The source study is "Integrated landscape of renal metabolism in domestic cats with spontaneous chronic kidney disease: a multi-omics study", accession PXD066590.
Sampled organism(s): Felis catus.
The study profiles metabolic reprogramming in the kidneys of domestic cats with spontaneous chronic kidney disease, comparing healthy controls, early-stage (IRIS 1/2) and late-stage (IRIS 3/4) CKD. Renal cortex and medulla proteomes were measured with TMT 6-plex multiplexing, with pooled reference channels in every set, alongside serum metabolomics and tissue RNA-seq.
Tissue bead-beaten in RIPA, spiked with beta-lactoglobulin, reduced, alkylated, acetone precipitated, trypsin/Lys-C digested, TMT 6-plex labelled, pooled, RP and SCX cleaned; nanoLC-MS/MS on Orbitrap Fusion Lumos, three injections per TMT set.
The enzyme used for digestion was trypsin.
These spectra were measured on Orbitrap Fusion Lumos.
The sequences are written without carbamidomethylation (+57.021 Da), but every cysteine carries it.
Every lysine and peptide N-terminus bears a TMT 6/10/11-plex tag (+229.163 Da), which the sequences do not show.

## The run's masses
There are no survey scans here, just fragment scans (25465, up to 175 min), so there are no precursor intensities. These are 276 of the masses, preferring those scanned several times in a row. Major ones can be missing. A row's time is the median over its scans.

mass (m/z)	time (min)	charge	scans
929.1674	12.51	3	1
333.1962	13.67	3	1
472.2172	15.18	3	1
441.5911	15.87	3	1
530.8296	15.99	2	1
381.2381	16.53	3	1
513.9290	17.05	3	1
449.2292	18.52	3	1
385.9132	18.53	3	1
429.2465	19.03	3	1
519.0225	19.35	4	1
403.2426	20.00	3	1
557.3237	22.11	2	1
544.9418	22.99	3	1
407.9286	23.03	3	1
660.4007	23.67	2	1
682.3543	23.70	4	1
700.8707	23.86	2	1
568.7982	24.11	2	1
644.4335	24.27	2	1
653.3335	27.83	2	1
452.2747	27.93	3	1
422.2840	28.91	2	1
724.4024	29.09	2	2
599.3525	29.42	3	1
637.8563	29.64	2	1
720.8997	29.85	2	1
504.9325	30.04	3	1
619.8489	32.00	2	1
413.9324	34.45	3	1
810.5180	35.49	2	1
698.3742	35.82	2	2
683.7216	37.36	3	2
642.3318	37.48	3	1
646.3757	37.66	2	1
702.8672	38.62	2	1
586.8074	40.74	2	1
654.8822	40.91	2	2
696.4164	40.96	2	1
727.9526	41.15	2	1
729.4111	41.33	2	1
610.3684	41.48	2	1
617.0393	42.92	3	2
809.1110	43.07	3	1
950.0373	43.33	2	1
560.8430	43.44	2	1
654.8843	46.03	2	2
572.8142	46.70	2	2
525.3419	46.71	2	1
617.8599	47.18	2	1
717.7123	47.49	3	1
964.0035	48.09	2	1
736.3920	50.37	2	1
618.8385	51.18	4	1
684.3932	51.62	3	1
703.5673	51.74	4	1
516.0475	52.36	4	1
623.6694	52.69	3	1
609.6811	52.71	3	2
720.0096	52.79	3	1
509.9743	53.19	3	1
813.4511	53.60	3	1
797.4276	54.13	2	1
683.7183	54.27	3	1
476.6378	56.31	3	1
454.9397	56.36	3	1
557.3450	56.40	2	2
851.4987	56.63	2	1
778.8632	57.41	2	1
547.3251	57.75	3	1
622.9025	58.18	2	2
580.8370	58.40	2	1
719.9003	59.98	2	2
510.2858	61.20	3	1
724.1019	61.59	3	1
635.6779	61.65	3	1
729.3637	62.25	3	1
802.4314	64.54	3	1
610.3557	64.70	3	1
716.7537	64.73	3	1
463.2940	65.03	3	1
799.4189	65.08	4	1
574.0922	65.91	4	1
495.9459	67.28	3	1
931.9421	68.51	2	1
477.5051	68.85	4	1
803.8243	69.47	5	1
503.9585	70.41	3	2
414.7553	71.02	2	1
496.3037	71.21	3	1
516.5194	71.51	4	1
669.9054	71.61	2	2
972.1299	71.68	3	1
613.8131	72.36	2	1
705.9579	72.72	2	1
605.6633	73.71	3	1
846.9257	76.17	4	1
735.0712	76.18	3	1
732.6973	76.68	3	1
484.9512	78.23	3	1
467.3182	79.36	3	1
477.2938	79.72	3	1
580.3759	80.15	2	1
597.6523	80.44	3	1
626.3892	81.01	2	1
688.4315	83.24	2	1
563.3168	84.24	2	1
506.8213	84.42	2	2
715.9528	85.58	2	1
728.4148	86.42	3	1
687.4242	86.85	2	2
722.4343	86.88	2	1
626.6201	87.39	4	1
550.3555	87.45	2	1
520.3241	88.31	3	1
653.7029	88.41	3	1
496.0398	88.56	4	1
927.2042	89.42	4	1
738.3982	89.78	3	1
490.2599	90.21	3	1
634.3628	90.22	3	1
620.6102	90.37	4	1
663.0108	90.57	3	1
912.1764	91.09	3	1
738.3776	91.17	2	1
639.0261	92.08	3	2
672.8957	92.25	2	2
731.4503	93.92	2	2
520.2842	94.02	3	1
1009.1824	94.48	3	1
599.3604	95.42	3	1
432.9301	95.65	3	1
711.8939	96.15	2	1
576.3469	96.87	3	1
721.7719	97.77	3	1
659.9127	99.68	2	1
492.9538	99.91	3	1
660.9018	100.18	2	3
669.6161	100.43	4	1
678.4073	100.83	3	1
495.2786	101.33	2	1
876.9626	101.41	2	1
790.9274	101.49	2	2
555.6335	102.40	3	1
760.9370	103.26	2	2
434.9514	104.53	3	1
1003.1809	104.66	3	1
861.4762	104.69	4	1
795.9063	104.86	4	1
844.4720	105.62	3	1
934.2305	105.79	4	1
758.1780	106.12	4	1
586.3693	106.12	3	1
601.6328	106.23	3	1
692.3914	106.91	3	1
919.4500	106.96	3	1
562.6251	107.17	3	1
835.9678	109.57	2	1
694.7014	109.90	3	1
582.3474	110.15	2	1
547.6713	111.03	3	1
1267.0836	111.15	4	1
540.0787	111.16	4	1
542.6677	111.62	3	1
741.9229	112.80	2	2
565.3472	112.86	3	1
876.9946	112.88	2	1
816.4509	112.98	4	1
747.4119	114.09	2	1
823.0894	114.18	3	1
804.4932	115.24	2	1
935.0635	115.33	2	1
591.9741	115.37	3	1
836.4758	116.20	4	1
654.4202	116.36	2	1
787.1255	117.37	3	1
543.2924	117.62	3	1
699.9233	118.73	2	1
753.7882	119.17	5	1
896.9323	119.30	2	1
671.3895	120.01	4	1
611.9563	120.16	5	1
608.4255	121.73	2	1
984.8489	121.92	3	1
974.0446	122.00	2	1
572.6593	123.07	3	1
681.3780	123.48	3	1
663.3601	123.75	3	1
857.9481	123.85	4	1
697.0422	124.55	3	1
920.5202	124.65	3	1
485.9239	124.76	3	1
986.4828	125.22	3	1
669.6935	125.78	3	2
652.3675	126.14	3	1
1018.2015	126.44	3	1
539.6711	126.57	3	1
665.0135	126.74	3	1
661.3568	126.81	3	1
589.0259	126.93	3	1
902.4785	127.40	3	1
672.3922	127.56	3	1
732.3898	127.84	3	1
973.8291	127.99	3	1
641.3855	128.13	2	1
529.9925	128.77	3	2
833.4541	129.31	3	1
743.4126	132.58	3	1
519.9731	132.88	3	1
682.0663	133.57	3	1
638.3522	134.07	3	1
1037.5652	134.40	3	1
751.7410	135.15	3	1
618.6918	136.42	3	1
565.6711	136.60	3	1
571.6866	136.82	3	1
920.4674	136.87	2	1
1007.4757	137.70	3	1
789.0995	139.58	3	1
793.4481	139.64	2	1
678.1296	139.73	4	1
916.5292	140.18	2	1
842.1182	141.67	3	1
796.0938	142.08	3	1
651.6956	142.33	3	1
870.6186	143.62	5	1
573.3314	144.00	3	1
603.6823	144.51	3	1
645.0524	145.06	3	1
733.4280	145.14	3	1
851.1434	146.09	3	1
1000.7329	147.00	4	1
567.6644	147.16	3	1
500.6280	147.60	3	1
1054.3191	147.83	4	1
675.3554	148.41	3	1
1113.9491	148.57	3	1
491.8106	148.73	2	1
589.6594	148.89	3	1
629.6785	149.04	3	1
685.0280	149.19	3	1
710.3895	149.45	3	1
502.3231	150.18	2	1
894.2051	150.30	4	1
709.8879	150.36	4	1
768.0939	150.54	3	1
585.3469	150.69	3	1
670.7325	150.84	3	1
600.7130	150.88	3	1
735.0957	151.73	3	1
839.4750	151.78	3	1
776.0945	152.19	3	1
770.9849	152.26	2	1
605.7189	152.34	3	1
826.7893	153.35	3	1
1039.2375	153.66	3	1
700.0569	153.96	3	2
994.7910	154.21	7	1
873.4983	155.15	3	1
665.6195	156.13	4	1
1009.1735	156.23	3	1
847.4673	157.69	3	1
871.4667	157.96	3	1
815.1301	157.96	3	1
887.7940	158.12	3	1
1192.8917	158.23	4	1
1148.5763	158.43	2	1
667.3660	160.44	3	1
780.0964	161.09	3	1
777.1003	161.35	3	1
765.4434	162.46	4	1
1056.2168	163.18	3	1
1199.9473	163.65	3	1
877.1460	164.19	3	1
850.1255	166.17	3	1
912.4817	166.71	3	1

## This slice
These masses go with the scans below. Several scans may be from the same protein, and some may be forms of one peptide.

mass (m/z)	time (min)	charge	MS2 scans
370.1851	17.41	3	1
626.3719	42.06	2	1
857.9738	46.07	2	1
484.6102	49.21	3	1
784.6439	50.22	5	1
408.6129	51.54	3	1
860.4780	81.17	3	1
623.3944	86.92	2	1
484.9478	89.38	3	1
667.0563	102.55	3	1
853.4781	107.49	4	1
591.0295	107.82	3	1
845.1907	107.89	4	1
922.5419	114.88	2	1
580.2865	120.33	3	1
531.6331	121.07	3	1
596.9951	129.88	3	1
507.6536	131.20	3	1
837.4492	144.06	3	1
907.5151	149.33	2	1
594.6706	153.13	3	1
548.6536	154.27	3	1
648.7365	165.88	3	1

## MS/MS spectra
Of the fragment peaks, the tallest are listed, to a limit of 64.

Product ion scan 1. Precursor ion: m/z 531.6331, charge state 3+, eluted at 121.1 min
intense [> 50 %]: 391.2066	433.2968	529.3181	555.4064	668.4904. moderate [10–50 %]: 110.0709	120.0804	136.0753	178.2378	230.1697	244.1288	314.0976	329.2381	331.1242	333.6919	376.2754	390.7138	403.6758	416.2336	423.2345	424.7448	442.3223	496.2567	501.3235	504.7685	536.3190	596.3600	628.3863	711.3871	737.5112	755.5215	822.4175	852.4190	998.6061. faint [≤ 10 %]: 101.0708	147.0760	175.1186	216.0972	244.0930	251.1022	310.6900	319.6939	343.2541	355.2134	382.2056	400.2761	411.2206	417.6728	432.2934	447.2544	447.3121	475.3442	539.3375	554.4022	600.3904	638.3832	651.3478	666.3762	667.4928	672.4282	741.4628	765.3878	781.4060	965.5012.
Labelled peaks:
* 529.3181 = b3
* 628.3863 = b4
* 230.1697 = cleaved tag
* 852.4190 = y7
* 416.2336 = b2
* 536.3190 = y4
* 120.0804 = Imm-F
* 423.2345 = y3
* 501.3235 = a3
* 965.5012 = y8
* 765.3878 = y6
* 651.3478 = y5
* 175.1186 = y1
* 600.3904 = a4
* 741.4628 = b5
Proposed peptide: DAIVISNDITFR
P(correct): 0.99
Probable second peptide in the scan: VLLLSQDYGK, charge 3, m/z 531.99; its peaks: y1 376.2754, y2 433.2968, b2 442.3223, b3 555.4064, y3 596.3600, b4 668.4904, y4 711.3871, b5 755.5215, b7 998.6061

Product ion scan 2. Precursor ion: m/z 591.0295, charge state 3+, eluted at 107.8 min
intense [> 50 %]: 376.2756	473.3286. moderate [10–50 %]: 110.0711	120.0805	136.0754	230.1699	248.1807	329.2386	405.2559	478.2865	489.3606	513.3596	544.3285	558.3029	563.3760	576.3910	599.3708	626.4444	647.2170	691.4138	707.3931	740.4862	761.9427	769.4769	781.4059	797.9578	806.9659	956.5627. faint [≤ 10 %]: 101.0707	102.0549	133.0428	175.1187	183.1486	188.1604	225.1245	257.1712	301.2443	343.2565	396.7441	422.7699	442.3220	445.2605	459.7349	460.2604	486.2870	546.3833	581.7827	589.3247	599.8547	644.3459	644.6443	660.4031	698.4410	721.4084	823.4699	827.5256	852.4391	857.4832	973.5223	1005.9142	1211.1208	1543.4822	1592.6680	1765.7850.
Labelled peaks:
* 473.3286 = y2
* 376.2756 = y1
* 230.1699 = cleaved tag
* 626.4444 = b4
* 513.3596 = b3
* 956.5627 = b7
* 740.4862 = b5
* 329.2386 = b1
* 102.0549 = Imm-E
* 442.3220 = b2
* 827.5256 = b6
* 301.2443 = a1
* 101.0707 = Imm-Q
Proposed peptide: VIAINSELTQPK
P(correct): 0.99

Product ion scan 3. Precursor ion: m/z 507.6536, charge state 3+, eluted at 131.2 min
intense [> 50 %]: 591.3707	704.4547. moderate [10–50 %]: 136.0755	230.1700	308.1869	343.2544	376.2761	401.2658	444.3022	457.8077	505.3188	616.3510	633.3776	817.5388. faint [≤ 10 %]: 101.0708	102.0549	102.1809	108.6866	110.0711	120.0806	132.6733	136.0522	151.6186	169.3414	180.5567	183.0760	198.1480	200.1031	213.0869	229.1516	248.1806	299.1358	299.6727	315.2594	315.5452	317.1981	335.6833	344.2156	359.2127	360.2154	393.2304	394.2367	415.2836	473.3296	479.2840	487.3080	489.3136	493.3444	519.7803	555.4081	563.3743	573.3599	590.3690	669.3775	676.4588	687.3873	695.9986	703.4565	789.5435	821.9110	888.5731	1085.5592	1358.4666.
Labelled peaks:
* 704.4547 = b4
* 591.3707 = b3
* 376.2761 = y1
* 505.3188 = y2
* 633.3776 = y3
* 230.1700 = cleaved tag
* 817.5388 = b5
* 616.3510 = y3-NH3
* 444.3022 = b2
* 343.2544 = b1
* 308.1869 = y3-H2O++
* 573.3599 = b3-H2O
* 120.0806 = Imm-F
* 676.4588 = a4
* 487.3080 = y2-H2O
* 687.3873 = y4-NH3
* 888.5731 = b6
* 315.2594 = a1
* 200.1031 = int. AQ
* 563.3743 = a3
* 101.0708 = Imm-Q
* 789.5435 = a5
* 102.0549 = Imm-E
Proposed peptide: ITFLIAQEK
P(correct): 0.99

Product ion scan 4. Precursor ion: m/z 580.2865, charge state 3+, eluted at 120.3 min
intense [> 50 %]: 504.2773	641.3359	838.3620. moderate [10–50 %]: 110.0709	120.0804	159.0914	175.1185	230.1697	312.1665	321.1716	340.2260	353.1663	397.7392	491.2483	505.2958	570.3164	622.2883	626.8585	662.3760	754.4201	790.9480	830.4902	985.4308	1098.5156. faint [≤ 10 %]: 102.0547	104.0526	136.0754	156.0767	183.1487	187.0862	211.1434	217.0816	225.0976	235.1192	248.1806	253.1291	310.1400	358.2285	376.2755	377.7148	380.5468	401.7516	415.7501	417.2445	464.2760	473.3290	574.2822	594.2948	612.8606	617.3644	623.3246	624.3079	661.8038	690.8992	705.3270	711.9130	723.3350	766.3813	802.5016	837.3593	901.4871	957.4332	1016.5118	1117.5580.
Labelled peaks:
* 838.3620 = b5
* 641.3359 = y5
* 504.2773 = y4
* 985.4308 = b6
* 120.0804 = Imm-F
* 321.1716 = y5++
* 110.0709 = Imm-H
* 491.2483 = b2
* 175.1185 = y1
* 230.1697 = cleaved tag
* 1098.5156 = b7
* 622.2883 = b3
* 754.4201 = y6
* 312.1665 = y5-H2O++
* 417.2445 = y3
* 1016.5118 = y8
* 957.4332 = a6
* 104.0526 = Imm-M
* 901.4871 = y7
* 623.3246 = y5-H2O
* 1117.5580 = y9
* 723.3350 = b4
* 225.0976 = int. HS
* 624.3079 = y5-NH3
* 661.8038 = b9++
* 377.7148 = y6++
* 217.0816 = int. TD
* 102.0547 = Imm-E
* 705.3270 = b4-H2O
* 574.2822 = precursor-H2O+++
* 594.2948 = a3
Proposed peptide: TCMTDFLHSLER
P(correct): 0.99

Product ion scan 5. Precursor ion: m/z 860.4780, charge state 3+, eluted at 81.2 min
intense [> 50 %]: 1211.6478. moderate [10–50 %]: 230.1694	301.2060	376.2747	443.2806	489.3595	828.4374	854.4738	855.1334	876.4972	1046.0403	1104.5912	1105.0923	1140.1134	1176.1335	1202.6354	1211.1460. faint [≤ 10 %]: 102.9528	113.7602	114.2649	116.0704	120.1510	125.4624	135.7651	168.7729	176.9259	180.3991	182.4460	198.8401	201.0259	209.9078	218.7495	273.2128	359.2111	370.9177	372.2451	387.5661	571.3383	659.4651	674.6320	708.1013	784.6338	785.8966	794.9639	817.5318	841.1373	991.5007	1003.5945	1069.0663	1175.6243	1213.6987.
Labelled peaks:
* 230.1694 = cleaved tag
* 376.2747 = y1
* 1105.0923 = y19++ 13C
* 1140.1134 = y20++
* 828.4374 = b6
* 1046.0403 = b19++
* 301.2060 = b1
* 489.3595 = y2
* 876.4972 = y15++
* 854.4738 = precursor-H2O+++
* 1104.5912 = y19++
* 443.2806 = b3
* 659.4651 = y4
* 1003.5945 = y8
* 817.5318 = y6
* 1069.0663 = y18++
* 794.9639 = y14++
* 571.3383 = b4
* 991.5007 = b7
* 372.2451 = b2
* 273.2128 = a1
* 1213.6987 = y10-NH3
Proposed peptide: AAAQEQYSTAVARGESAGLIK
P(correct): 0.99

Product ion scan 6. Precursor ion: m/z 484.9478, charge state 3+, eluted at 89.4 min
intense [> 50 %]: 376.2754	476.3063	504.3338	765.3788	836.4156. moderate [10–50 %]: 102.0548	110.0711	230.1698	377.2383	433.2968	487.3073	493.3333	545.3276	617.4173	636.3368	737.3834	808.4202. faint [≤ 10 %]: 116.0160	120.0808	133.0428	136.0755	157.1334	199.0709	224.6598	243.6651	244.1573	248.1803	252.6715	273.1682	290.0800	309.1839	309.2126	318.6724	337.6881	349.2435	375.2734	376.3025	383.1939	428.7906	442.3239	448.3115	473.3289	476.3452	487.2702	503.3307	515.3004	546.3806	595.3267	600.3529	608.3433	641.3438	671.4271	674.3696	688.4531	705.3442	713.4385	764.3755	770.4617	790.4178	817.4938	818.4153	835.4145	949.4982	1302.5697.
Labelled peaks: no assignments
Proposed peptide: unknown

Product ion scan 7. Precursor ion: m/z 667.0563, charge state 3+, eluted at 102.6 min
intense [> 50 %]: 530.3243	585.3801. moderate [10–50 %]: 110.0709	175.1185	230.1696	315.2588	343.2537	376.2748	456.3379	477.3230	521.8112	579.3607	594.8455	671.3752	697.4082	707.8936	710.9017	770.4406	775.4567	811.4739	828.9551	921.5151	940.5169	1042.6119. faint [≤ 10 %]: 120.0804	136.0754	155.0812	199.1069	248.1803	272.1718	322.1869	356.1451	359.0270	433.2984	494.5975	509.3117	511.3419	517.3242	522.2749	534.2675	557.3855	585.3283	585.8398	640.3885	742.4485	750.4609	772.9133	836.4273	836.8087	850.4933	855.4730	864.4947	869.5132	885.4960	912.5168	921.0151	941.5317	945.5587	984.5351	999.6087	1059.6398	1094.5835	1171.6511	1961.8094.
Labelled peaks:
* 530.3243 = y10++
* 585.3801 = b3
* 707.8936 = y13++
* 230.1696 = cleaved tag
* 343.2537 = b1
* 579.3607 = y5
* 940.5169 = b6
* 811.4739 = b5
* 594.8455 = y11++
* 456.3379 = b2
* 521.8112 = y10-NH3++
* 1042.6119 = y10-NH3
* 828.9551 = y15++
* 775.4567 = y7-NH3
* 315.2588 = a1
* 710.9017 = b11++
* 175.1185 = y1
* 912.5168 = a6
* 585.8398 = y11-H2O++
* 864.4947 = b14++
* 272.1718 = y2
* 945.5587 = y9-NH3
* 1094.5835 = b8
* 356.1451 = int. EPE
* 155.0812 = int. PG
* 1059.6398 = y10
* 557.3855 = a3
* 1171.6511 = y11-NH3
Proposed peptide: LLEPEEPGLGRPPLPR
P(correct): 0.99

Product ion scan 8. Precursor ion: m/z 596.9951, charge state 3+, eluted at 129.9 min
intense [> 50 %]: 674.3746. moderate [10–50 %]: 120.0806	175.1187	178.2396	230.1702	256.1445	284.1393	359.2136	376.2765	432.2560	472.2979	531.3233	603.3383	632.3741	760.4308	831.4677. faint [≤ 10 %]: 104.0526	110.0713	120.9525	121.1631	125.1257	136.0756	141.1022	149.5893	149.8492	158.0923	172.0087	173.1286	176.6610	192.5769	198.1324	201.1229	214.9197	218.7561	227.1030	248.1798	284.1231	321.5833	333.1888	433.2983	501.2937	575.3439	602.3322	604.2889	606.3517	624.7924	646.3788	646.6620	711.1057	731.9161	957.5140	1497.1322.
Labelled peaks:
* 674.3746 = b4
* 603.3383 = b3
* 632.3741 = y6
* 831.4677 = y8
* 472.2979 = b2
* 760.4308 = y7
* 230.1702 = cleaved tag
* 531.3233 = y5
* 432.2560 = y4
* 256.1445 = int. PW-CO
* 175.1187 = y1
* 359.2136 = b1
* 284.1393 = int. PW
* 646.3788 = a4
* 333.1888 = y3
* 957.5140 = b6
* 158.0923 = y1-NH3
* 201.1229 = int. TV
* 575.3439 = a3
* 173.1286 = int. TV-CO
* 104.0526 = Imm-M
Proposed peptide: EIMAPWAQTVVTGR as its M+1 isotope
P(correct): 0.99

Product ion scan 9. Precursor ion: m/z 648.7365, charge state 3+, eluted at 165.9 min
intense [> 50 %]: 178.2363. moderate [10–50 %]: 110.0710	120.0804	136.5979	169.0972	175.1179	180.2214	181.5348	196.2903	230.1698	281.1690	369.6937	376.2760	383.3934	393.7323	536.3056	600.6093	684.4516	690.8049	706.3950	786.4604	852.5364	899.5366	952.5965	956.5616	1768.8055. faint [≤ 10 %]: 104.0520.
Labelled peaks:
* 230.1698 = cleaved tag
* 376.2760 = y1
* 536.3056 = y2
* 956.5616 = b8
* 786.4604 = b6
* 899.5366 = b7
Proposed peptide: DIASGLIGLLLICK
P(correct): 0.90

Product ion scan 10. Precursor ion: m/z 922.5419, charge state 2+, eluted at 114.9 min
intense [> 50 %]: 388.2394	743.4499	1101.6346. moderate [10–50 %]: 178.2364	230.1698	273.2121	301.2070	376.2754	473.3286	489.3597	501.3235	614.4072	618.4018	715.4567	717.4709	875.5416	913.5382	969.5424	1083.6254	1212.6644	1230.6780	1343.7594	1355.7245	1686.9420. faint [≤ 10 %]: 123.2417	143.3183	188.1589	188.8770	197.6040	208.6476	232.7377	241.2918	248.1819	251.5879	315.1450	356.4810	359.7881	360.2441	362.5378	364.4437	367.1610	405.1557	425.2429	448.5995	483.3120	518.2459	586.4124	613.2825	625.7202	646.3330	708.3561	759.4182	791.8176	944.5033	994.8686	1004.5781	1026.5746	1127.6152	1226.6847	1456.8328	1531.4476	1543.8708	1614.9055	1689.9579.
Labelled peaks:
* 1101.6346 = y8
* 743.4499 = b5
* 388.2394 = b2
* 230.1698 = cleaved tag
* 501.3235 = b3
* 614.4072 = b4
* 376.2754 = y1
* 489.3597 = y2
* 473.3286 = a3
* 618.4018 = y3
* 1343.7594 = y10
* 875.5416 = y6
* 301.2070 = b1
* 913.5382 = precursor-H2O++
* 273.2121 = a1
* 715.4567 = a5
* 1230.6780 = y9
* 1355.7245 = b11
* 969.5424 = b7
* 1212.6644 = y9-H2O
* 717.4709 = y4
* 1083.6254 = y8-H2O
* 1127.6152 = b9
* 613.2825 = int. PEGTVE
* 1543.8708 = y12
* 1004.5781 = y7
* 586.4124 = a4
* 360.2441 = a2
* 483.3120 = b3-H2O
* 1456.8328 = y11
* 1026.5746 = b8
* 1226.6847 = b10
Proposed peptide: ASILEPEGTVEIK
P(correct): 0.99

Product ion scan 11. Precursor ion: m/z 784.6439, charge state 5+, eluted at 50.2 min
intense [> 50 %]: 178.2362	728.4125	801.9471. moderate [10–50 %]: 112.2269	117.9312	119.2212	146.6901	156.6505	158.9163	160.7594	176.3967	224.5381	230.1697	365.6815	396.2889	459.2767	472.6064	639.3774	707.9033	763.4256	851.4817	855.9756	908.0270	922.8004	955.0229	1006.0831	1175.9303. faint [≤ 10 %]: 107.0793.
Labelled peaks:
* 801.9471 = y10++
* 728.4125 = b10++
* 851.4817 = y11++
* 955.0229 = b15++
* 230.1697 = cleaved tag
* 459.2767 = b3
* 639.3774 = y7++
* 908.0270 = y12++
* 707.9033 = y8++
* 1006.0831 = y14++
* 855.9756 = b13++
Proposed peptide: SAAPQELN[Deamidated]GKPASPTPVIVTSHTANKEEK
P(correct): 0.85
Alternative assignments: another sequence or form, 0.15

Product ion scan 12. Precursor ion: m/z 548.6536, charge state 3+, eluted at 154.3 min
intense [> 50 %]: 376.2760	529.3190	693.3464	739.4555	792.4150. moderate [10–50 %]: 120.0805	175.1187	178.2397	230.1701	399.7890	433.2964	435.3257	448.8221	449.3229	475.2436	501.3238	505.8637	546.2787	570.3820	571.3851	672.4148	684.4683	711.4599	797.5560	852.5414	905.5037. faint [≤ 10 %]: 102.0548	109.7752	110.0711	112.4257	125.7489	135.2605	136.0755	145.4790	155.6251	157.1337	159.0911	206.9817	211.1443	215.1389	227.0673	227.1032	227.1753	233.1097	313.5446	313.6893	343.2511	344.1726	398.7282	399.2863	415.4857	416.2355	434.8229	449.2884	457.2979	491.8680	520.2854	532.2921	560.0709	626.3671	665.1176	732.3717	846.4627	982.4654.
Labelled peaks:
* 529.3190 = b3
* 739.4555 = b5
* 792.4150 = y6
* 693.3464 = y5
* 230.1701 = cleaved tag
* 546.2787 = y4
* 852.5414 = b6
* 711.4599 = a5
* 120.0805 = Imm-F
* 905.5037 = y7
* 175.1187 = y1
* 501.3238 = a3
* 475.2436 = y3
* 344.1726 = y2-NH3
* 626.3671 = b4
* 211.1443 = int. LP
* 102.0548 = Imm-E
* 159.0911 = Imm-W
* 416.2355 = b2
* 227.1753 = int. LI
Proposed peptide: EGLPLIVFANWR
P(correct): 0.99

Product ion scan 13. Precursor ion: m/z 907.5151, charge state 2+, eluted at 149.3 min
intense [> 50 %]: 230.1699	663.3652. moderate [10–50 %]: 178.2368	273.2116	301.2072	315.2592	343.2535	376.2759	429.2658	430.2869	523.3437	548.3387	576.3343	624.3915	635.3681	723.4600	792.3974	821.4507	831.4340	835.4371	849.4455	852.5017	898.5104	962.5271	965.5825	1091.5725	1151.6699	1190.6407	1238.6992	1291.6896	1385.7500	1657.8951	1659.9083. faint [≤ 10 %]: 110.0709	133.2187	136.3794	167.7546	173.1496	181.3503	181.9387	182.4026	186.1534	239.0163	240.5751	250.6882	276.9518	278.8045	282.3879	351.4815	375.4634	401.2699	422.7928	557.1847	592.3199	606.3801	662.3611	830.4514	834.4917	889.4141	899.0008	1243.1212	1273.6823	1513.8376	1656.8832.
Labelled peaks:
* 230.1699 = cleaved tag
* 663.3652 = b4
* 1091.5725 = b7
* 429.2658 = b2
* 624.3915 = y3
* 849.4455 = b5
* 962.5271 = b6
* 376.2759 = y1
* 301.2072 = b1
* 723.4600 = y4
* 852.5017 = y5
* 576.3343 = b3
* 523.3437 = y2
* 821.4507 = a5
* 965.5825 = y6
* 1190.6407 = b8
* 1238.6992 = y8
* 273.2116 = a1
* 831.4340 = b5-H2O
* 1291.6896 = b9
* 548.3387 = a3
* 1151.6699 = y7
* 635.3681 = a4
* 898.5104 = precursor-H2O++
* 1513.8376 = y10
* 899.0008 = precursor-NH3++
* 401.2699 = a2
* 834.4917 = y5-H2O
* 1273.6823 = b9-H2O
* 606.3801 = y3-H2O
Proposed peptide: AQFSWIEVTFK
P(correct): 0.99

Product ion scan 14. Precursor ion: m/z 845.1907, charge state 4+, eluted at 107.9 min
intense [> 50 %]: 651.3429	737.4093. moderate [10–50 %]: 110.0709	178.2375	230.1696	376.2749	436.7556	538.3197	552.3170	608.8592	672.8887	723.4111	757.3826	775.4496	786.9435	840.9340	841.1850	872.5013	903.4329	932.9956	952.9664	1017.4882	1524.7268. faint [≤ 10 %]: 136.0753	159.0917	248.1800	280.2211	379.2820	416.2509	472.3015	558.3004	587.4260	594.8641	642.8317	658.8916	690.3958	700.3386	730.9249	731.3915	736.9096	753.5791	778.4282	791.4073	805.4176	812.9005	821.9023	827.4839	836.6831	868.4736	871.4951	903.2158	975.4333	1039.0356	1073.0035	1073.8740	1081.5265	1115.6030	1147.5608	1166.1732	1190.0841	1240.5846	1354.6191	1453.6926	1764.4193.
Labelled peaks:
* 651.3429 = y9++
* 737.4093 = b8++
* 757.3826 = y11++
* 786.9435 = b9++
* 552.3170 = b5++
* 230.1696 = cleaved tag
* 672.8887 = b7++
* 903.4329 = y13++
* 952.9664 = y14++
* 932.9956 = b11++
* 608.8592 = b6++
* 1017.4882 = y15++
* 840.9340 = precursor-NH3++++
* 841.1850 = precursor-NH3++++ 13C
* 376.2749 = y1
* 472.3015 = b4++
* 868.4736 = b10++
* 1039.0356 = b13++
* 136.0753 = Imm-Y
* 690.3958 = y4
* 1073.0035 = y16-NH3++
* 778.4282 = b9-NH3++
* 821.9023 = y12++
* 558.3004 = y8++
* 1081.5265 = y16++
* 805.4176 = y5
* 642.8317 = y9-NH3++
* 1115.6030 = y8
* 587.4260 = b1
* 700.3386 = y10-NH3++
* 812.9005 = y12-H2O++
* 159.0917 = Imm-W
Proposed peptide: KLNECLQEVYEPDWPGRDEANK
P(correct): 0.99

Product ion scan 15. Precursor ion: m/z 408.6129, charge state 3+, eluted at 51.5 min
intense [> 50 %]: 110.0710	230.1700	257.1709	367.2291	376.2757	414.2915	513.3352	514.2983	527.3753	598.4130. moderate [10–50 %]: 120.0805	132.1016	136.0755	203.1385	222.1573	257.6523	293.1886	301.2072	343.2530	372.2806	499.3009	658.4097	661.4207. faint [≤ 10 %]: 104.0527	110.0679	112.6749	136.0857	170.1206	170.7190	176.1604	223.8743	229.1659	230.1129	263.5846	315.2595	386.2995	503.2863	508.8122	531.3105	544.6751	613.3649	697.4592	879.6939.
Labelled peaks:
* 230.1700 = cleaved tag
* 376.2757 = y1
* 527.3753 = b3
* 598.4130 = b4
* 257.1709 = y2++
* 110.0710 = Imm-H
* 513.3352 = y2
* 343.2530 = b1
* 697.4592 = y4
* 315.2595 = a1
Proposed peptide: LLAALHK
P(correct): 0.85
Alternative assignments: another sequence or form, 0.15

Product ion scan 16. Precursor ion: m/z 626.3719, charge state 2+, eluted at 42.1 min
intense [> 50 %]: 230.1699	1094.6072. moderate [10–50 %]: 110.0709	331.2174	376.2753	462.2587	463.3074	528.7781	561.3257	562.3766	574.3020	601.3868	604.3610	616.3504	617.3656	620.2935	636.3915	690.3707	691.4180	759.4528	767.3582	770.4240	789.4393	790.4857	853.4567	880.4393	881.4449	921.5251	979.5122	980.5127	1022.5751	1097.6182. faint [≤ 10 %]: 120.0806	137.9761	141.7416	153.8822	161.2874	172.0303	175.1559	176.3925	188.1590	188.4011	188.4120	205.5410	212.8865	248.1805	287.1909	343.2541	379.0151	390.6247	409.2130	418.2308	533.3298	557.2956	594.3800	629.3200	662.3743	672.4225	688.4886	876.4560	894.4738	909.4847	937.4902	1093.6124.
Labelled peaks:
* 230.1699 = cleaved tag
* 376.2753 = y1
* 690.3707 = b4
* 462.2587 = b2
* 561.3257 = b3
* 463.3074 = y2
* 921.5251 = y6
* 789.4393 = b5
* 562.3766 = y3
* 691.4180 = y4
* 331.2174 = b1
* 617.3656 = precursor-H2O++
* 790.4857 = y5
* 533.3298 = a3
* 662.3743 = a4
Proposed peptide: TMVEVSK
P(correct): 0.99

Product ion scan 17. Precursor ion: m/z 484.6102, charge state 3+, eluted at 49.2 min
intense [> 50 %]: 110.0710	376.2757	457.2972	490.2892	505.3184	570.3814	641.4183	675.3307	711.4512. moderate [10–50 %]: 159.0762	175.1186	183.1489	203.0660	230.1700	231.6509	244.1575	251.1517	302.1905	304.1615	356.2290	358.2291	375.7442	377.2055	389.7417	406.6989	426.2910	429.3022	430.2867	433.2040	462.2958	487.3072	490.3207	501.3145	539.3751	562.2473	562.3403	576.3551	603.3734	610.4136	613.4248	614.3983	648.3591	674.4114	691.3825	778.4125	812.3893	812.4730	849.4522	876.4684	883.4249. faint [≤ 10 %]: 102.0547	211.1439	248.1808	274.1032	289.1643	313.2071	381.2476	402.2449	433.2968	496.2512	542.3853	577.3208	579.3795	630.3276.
Labelled peaks:
* 376.2757 = y1
* 505.3184 = y2
* 490.2892 = b2
* 603.3734 = b3
* 230.1700 = cleaved tag
* 576.3551 = y3
* 377.2055 = b1
* 674.4114 = b4
* 691.3825 = y4
* 426.2910 = b2-CH4SO
* 876.4684 = b6
* 812.4730 = b6-CH4SO
* 539.3751 = b3-CH4SO
* 610.4136 = b4-CH4SO
* 487.3072 = y2-H2O
* 244.1575 = y2-H2O++
* 778.4125 = y5
* 462.2958 = a2
* 849.4522 = y6
* 102.0547 = Imm-E
* 274.1032 = int. ASD
Proposed peptide: M[Oxidation]ILASDAEK
P(correct): 0.99
Probable second peptide in the scan: AGVLAHLEEER, charge 3, m/z 484.94; its peaks: y1 175.1186, y2 304.1615, b2 358.2291, y3 433.2040, b3 457.2972, y4 562.2473, b4 570.3814, b5 641.4183, y5 675.3307, y6 812.3893, y7 883.4249

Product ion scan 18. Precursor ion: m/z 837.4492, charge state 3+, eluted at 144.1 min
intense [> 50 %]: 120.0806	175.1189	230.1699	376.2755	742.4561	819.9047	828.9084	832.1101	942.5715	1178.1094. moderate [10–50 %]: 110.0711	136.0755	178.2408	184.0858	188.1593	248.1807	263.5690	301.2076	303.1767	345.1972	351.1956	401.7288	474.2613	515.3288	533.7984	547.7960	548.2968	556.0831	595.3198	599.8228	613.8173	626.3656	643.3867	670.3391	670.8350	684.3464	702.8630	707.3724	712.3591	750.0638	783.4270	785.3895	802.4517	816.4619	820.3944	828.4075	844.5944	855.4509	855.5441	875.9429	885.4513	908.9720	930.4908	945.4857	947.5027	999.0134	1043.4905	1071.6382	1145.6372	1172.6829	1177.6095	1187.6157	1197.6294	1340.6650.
Labelled peaks:
* 230.1699 = cleaved tag
* 828.9084 = b12++ 13C
* 742.4561 = y6
* 942.5715 = y8
* 175.1189 = y1
* 120.0806 = Imm-F
* 828.4075 = b12++
* 670.8350 = b9++ 13C
* 783.4270 = b5-NH3
* 643.3867 = y5
* 474.2613 = b6++
* 930.4908 = b6-NH3
* 875.9429 = b13-H2O++
* 548.2968 = b7++ 13C
* 351.1956 = b4++
* 547.7960 = b7++
* 515.3288 = y4
* 670.3391 = b9++
* 855.5441 = y7
* 947.5027 = b6
* 626.3656 = y5-NH3
* 684.3464 = b4-NH3
* 303.1767 = y2
* 301.2076 = b1
Proposed peptide: ADREVFFMNTQSIVQLVQR
P(correct): 0.99

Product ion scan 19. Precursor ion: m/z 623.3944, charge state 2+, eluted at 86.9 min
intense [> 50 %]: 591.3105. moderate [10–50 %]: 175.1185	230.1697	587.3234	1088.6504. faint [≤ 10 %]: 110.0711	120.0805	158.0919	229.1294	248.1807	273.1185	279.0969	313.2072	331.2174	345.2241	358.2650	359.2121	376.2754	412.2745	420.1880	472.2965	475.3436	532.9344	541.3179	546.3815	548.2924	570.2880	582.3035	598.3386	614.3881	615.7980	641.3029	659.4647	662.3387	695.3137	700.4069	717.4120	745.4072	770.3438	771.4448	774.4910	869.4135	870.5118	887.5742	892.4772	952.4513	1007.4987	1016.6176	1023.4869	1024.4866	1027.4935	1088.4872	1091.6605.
Labelled peaks:
* 587.3234 = b3
* 230.1697 = cleaved tag
* 358.2650 = y1-H2O
* 376.2754 = y1
* 659.4647 = y4
* 771.4448 = b5
* 887.5742 = y6
* 870.5118 = b6
* 359.2121 = b1
* 774.4910 = y5
* 700.4069 = b4
* 546.3815 = y3
* 475.3436 = y2
* 614.3881 = precursor-H2O++
* 472.2965 = b2
* 331.2174 = a1
Proposed peptide: ELDLAVK
P(correct): 0.99

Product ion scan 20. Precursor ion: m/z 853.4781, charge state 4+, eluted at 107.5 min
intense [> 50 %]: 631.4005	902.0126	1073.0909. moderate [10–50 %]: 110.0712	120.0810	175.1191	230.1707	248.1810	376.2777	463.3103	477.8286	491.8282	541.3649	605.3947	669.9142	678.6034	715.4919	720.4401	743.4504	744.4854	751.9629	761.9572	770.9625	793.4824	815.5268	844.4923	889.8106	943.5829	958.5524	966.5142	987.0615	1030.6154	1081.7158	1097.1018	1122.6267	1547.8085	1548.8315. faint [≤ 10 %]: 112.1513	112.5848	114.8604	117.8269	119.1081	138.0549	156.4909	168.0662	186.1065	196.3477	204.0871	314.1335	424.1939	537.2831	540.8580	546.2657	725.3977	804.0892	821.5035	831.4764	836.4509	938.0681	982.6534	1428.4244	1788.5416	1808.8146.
Labelled peaks:
* 631.4005 = y4
* 902.0126 = b12++
* 1073.0909 = b16++
* 230.1707 = cleaved tag
* 669.9142 = b8++
* 110.0712 = Imm-H
* 844.4923 = b11++
* 541.3649 = b6++
* 605.3947 = b7++
* 376.2777 = y1
* 491.8282 = b5++
* 943.5829 = y8
* 958.5524 = b13++
* 987.0615 = b14++
* 463.3103 = y2
* 1030.6154 = y9
* 770.9625 = b10++
* 720.4401 = b9++
* 889.8106 = b22+++
* 744.4854 = y5
* 761.9572 = b10-H2O++
* 1122.6267 = b17++
* 815.5268 = y6
* 715.4919 = b2
* 1081.7158 = b6
* 120.0810 = Imm-F
* 982.6534 = b5
Proposed peptide: QKPGIVQETTFDLGGDVHSGAALPASK
P(correct): 0.99

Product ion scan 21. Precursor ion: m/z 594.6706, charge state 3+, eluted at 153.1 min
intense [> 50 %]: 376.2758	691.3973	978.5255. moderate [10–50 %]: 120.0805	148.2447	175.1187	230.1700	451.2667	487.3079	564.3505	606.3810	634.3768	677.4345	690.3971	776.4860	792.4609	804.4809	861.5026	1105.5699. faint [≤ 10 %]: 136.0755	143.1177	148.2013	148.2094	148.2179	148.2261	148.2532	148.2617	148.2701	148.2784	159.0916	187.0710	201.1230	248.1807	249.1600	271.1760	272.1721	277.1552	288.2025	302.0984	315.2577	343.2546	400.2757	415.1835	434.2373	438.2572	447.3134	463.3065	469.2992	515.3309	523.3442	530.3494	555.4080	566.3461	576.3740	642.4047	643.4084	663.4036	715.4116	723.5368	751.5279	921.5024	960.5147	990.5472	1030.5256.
Labelled peaks:
* 691.3973 = b5
* 978.5255 = y8
* 564.3505 = y4
* 792.4609 = y6
* 451.2667 = y3
* 230.1700 = cleaved tag
* 677.4345 = y5
* 487.3079 = b3
* 120.0805 = Imm-F
* 804.4809 = b6
* 634.3768 = b4
* 175.1187 = y1
* 1105.5699 = b9
* 861.5026 = b7
* 606.3810 = a4
* 776.4860 = a6
* 187.0710 = int. GE
* 302.0984 = int. GED
* 921.5024 = y7
* 343.2546 = b1
* 663.4036 = a5
* 136.0755 = Imm-Y
* 271.1760 = y2-NH3
* 249.1600 = int. LY-CO
* 288.2025 = y2
* 960.5147 = y8-H2O
* 400.2757 = b2
* 990.5472 = b8
* 415.1835 = int. LGED
* 434.2373 = y3-NH3
* 315.2577 = a1
* 277.1552 = int. LY
* 469.2992 = b3-H2O
Proposed peptide: IGSFGLGEDLLYLR
P(correct): 0.99

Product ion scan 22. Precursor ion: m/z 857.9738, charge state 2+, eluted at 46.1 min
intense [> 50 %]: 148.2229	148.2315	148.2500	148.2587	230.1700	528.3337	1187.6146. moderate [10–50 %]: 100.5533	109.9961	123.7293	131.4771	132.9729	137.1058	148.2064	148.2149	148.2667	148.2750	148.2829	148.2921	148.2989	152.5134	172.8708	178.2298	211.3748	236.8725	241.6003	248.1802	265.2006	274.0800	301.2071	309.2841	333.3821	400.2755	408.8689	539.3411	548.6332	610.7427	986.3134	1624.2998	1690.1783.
Labelled peaks:
* 230.1700 = cleaved tag
* 528.3337 = b3
* 1187.6146 = y8
* 301.2071 = b1
* 400.2755 = b2
* 539.3411 = y2
Proposed peptide: AVQPGETYTYK
P(correct): 0.55
Alternative assignments: another sequence or form, 0.45

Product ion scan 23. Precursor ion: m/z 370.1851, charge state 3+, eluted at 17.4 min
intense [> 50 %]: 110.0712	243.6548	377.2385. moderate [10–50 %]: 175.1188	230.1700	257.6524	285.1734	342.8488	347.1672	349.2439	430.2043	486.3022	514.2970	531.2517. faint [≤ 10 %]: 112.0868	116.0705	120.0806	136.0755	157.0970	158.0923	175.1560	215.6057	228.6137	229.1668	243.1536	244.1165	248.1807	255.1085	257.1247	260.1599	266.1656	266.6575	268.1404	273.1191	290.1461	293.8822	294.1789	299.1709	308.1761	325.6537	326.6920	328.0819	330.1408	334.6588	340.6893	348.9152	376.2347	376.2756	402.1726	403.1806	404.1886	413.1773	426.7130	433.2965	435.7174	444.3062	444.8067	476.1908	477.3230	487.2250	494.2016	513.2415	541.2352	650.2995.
Labelled peaks:
* 377.2385 = b1
* 110.0712 = Imm-H
* 230.1700 = cleaved tag
* 430.2043 = y4-CH4SO
* 349.2439 = a1
* 175.1188 = y1
* 347.1672 = y3
* 531.2517 = y5-CH4SO
* 514.2970 = b2
* 257.6524 = b2++
* 486.3022 = a2
* 299.1709 = b3-H2O++
* 330.1408 = y3-NH3
* 158.0923 = y1-NH3
* 308.1761 = b3++
* 273.1191 = y2-NH3
* 494.2016 = y4
* 120.0806 = Imm-F
* 112.0868 = Imm-R-NH3
* 476.1908 = y4-H2O
* 290.1461 = y2
Proposed peptide: FHTM[Oxidation]GDR
P(correct): 0.99

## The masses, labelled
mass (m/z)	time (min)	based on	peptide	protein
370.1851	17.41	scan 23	FHTM[Oxidation]GDR	ITIH4
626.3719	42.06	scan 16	TMVEVSK	TTC38
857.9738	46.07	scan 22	AVQPGETYTYK (uncertain)	F5/8 type C domain-containing protein (A0ABI7W9T0), if the peptide is right
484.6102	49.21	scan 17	M[Oxidation]ILASDAEK	ITIH4
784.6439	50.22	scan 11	SAAPQELN[Deamidated]GKPASPTPVIVTSHTANKEEK	COPB2
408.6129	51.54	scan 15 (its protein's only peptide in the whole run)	LLAALHK	Tumor necrosis factor receptor superfamily member 1A (A0ABI7W6N9) (rests on one peptide)
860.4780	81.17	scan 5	AAAQEQYSTAVARGESAGLIK	ITIH4
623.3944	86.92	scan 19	ELDLAVK	TTC38
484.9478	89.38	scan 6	unassigned	-
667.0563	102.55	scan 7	LLEPEEPGLGRPPLPR	AFDN
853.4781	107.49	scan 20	QKPGIVQETTFDLGGDVHSGAALPASK	AFDN
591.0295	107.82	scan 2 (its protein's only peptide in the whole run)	VIAINSELTQPK	FAR1 (rests on one peptide)
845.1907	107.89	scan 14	KLNECLQEVYEPDWPGRDEANK	BIN1
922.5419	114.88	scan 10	ASILEPEGTVEIK	ACACB
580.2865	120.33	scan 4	TCMTDFLHSLER	ACACB
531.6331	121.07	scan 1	DAIVISNDITFR	ACACB
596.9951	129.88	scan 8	EIMAPWAQTVVTGR as its M+1 isotope	ACACB
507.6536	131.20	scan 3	ITFLIAQEK	ACACB
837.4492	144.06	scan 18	ADREVFFMNTQSIVQLVQR	ACACB
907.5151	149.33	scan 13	AQFSWIEVTFK	ITIH4
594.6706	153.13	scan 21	IGSFGLGEDLLYLR	ACACB
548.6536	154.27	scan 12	EGLPLIVFANWR	ACACB
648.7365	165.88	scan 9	DIASGLIGLLLICK	F5/8 type C domain-containing protein (A0ABI7W9T0)

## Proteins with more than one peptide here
- Scans 1, 3, 4, 8, 10, 12, 18 and 21: 8 peptides of acetyl-CoA carboxylase (ACACB, A0ABI8AE72). These scans cover residues 787-798, 1097-1115, 1459-1467, 1785-1810, 2071-2084, 2145-2156 and 2224-2236 of its 2456 residues.
- Scans 5, 13, 17 and 23: 4 peptides of Inter-alpha-trypsin inhibitor heavy chain 4 (ITIH4, A0ABI7XZM6). These scans cover residues 154-174, 614-622, 681-687 and 836-846 of its 988 residues.
- Scans 7 and 20: 2 peptides of Afadin, adherens junction formation factor (AFDN, A0ABI7ZVJ4). These scans cover residues 510-536 and 1650-1665 of its 1799 residues.
- Scans 16 and 19: 2 peptides of Tetratricopeptide repeat protein 38 (TTC38, A0ABI8A2Z4). These scans cover residues 62-75 of its 443 residues.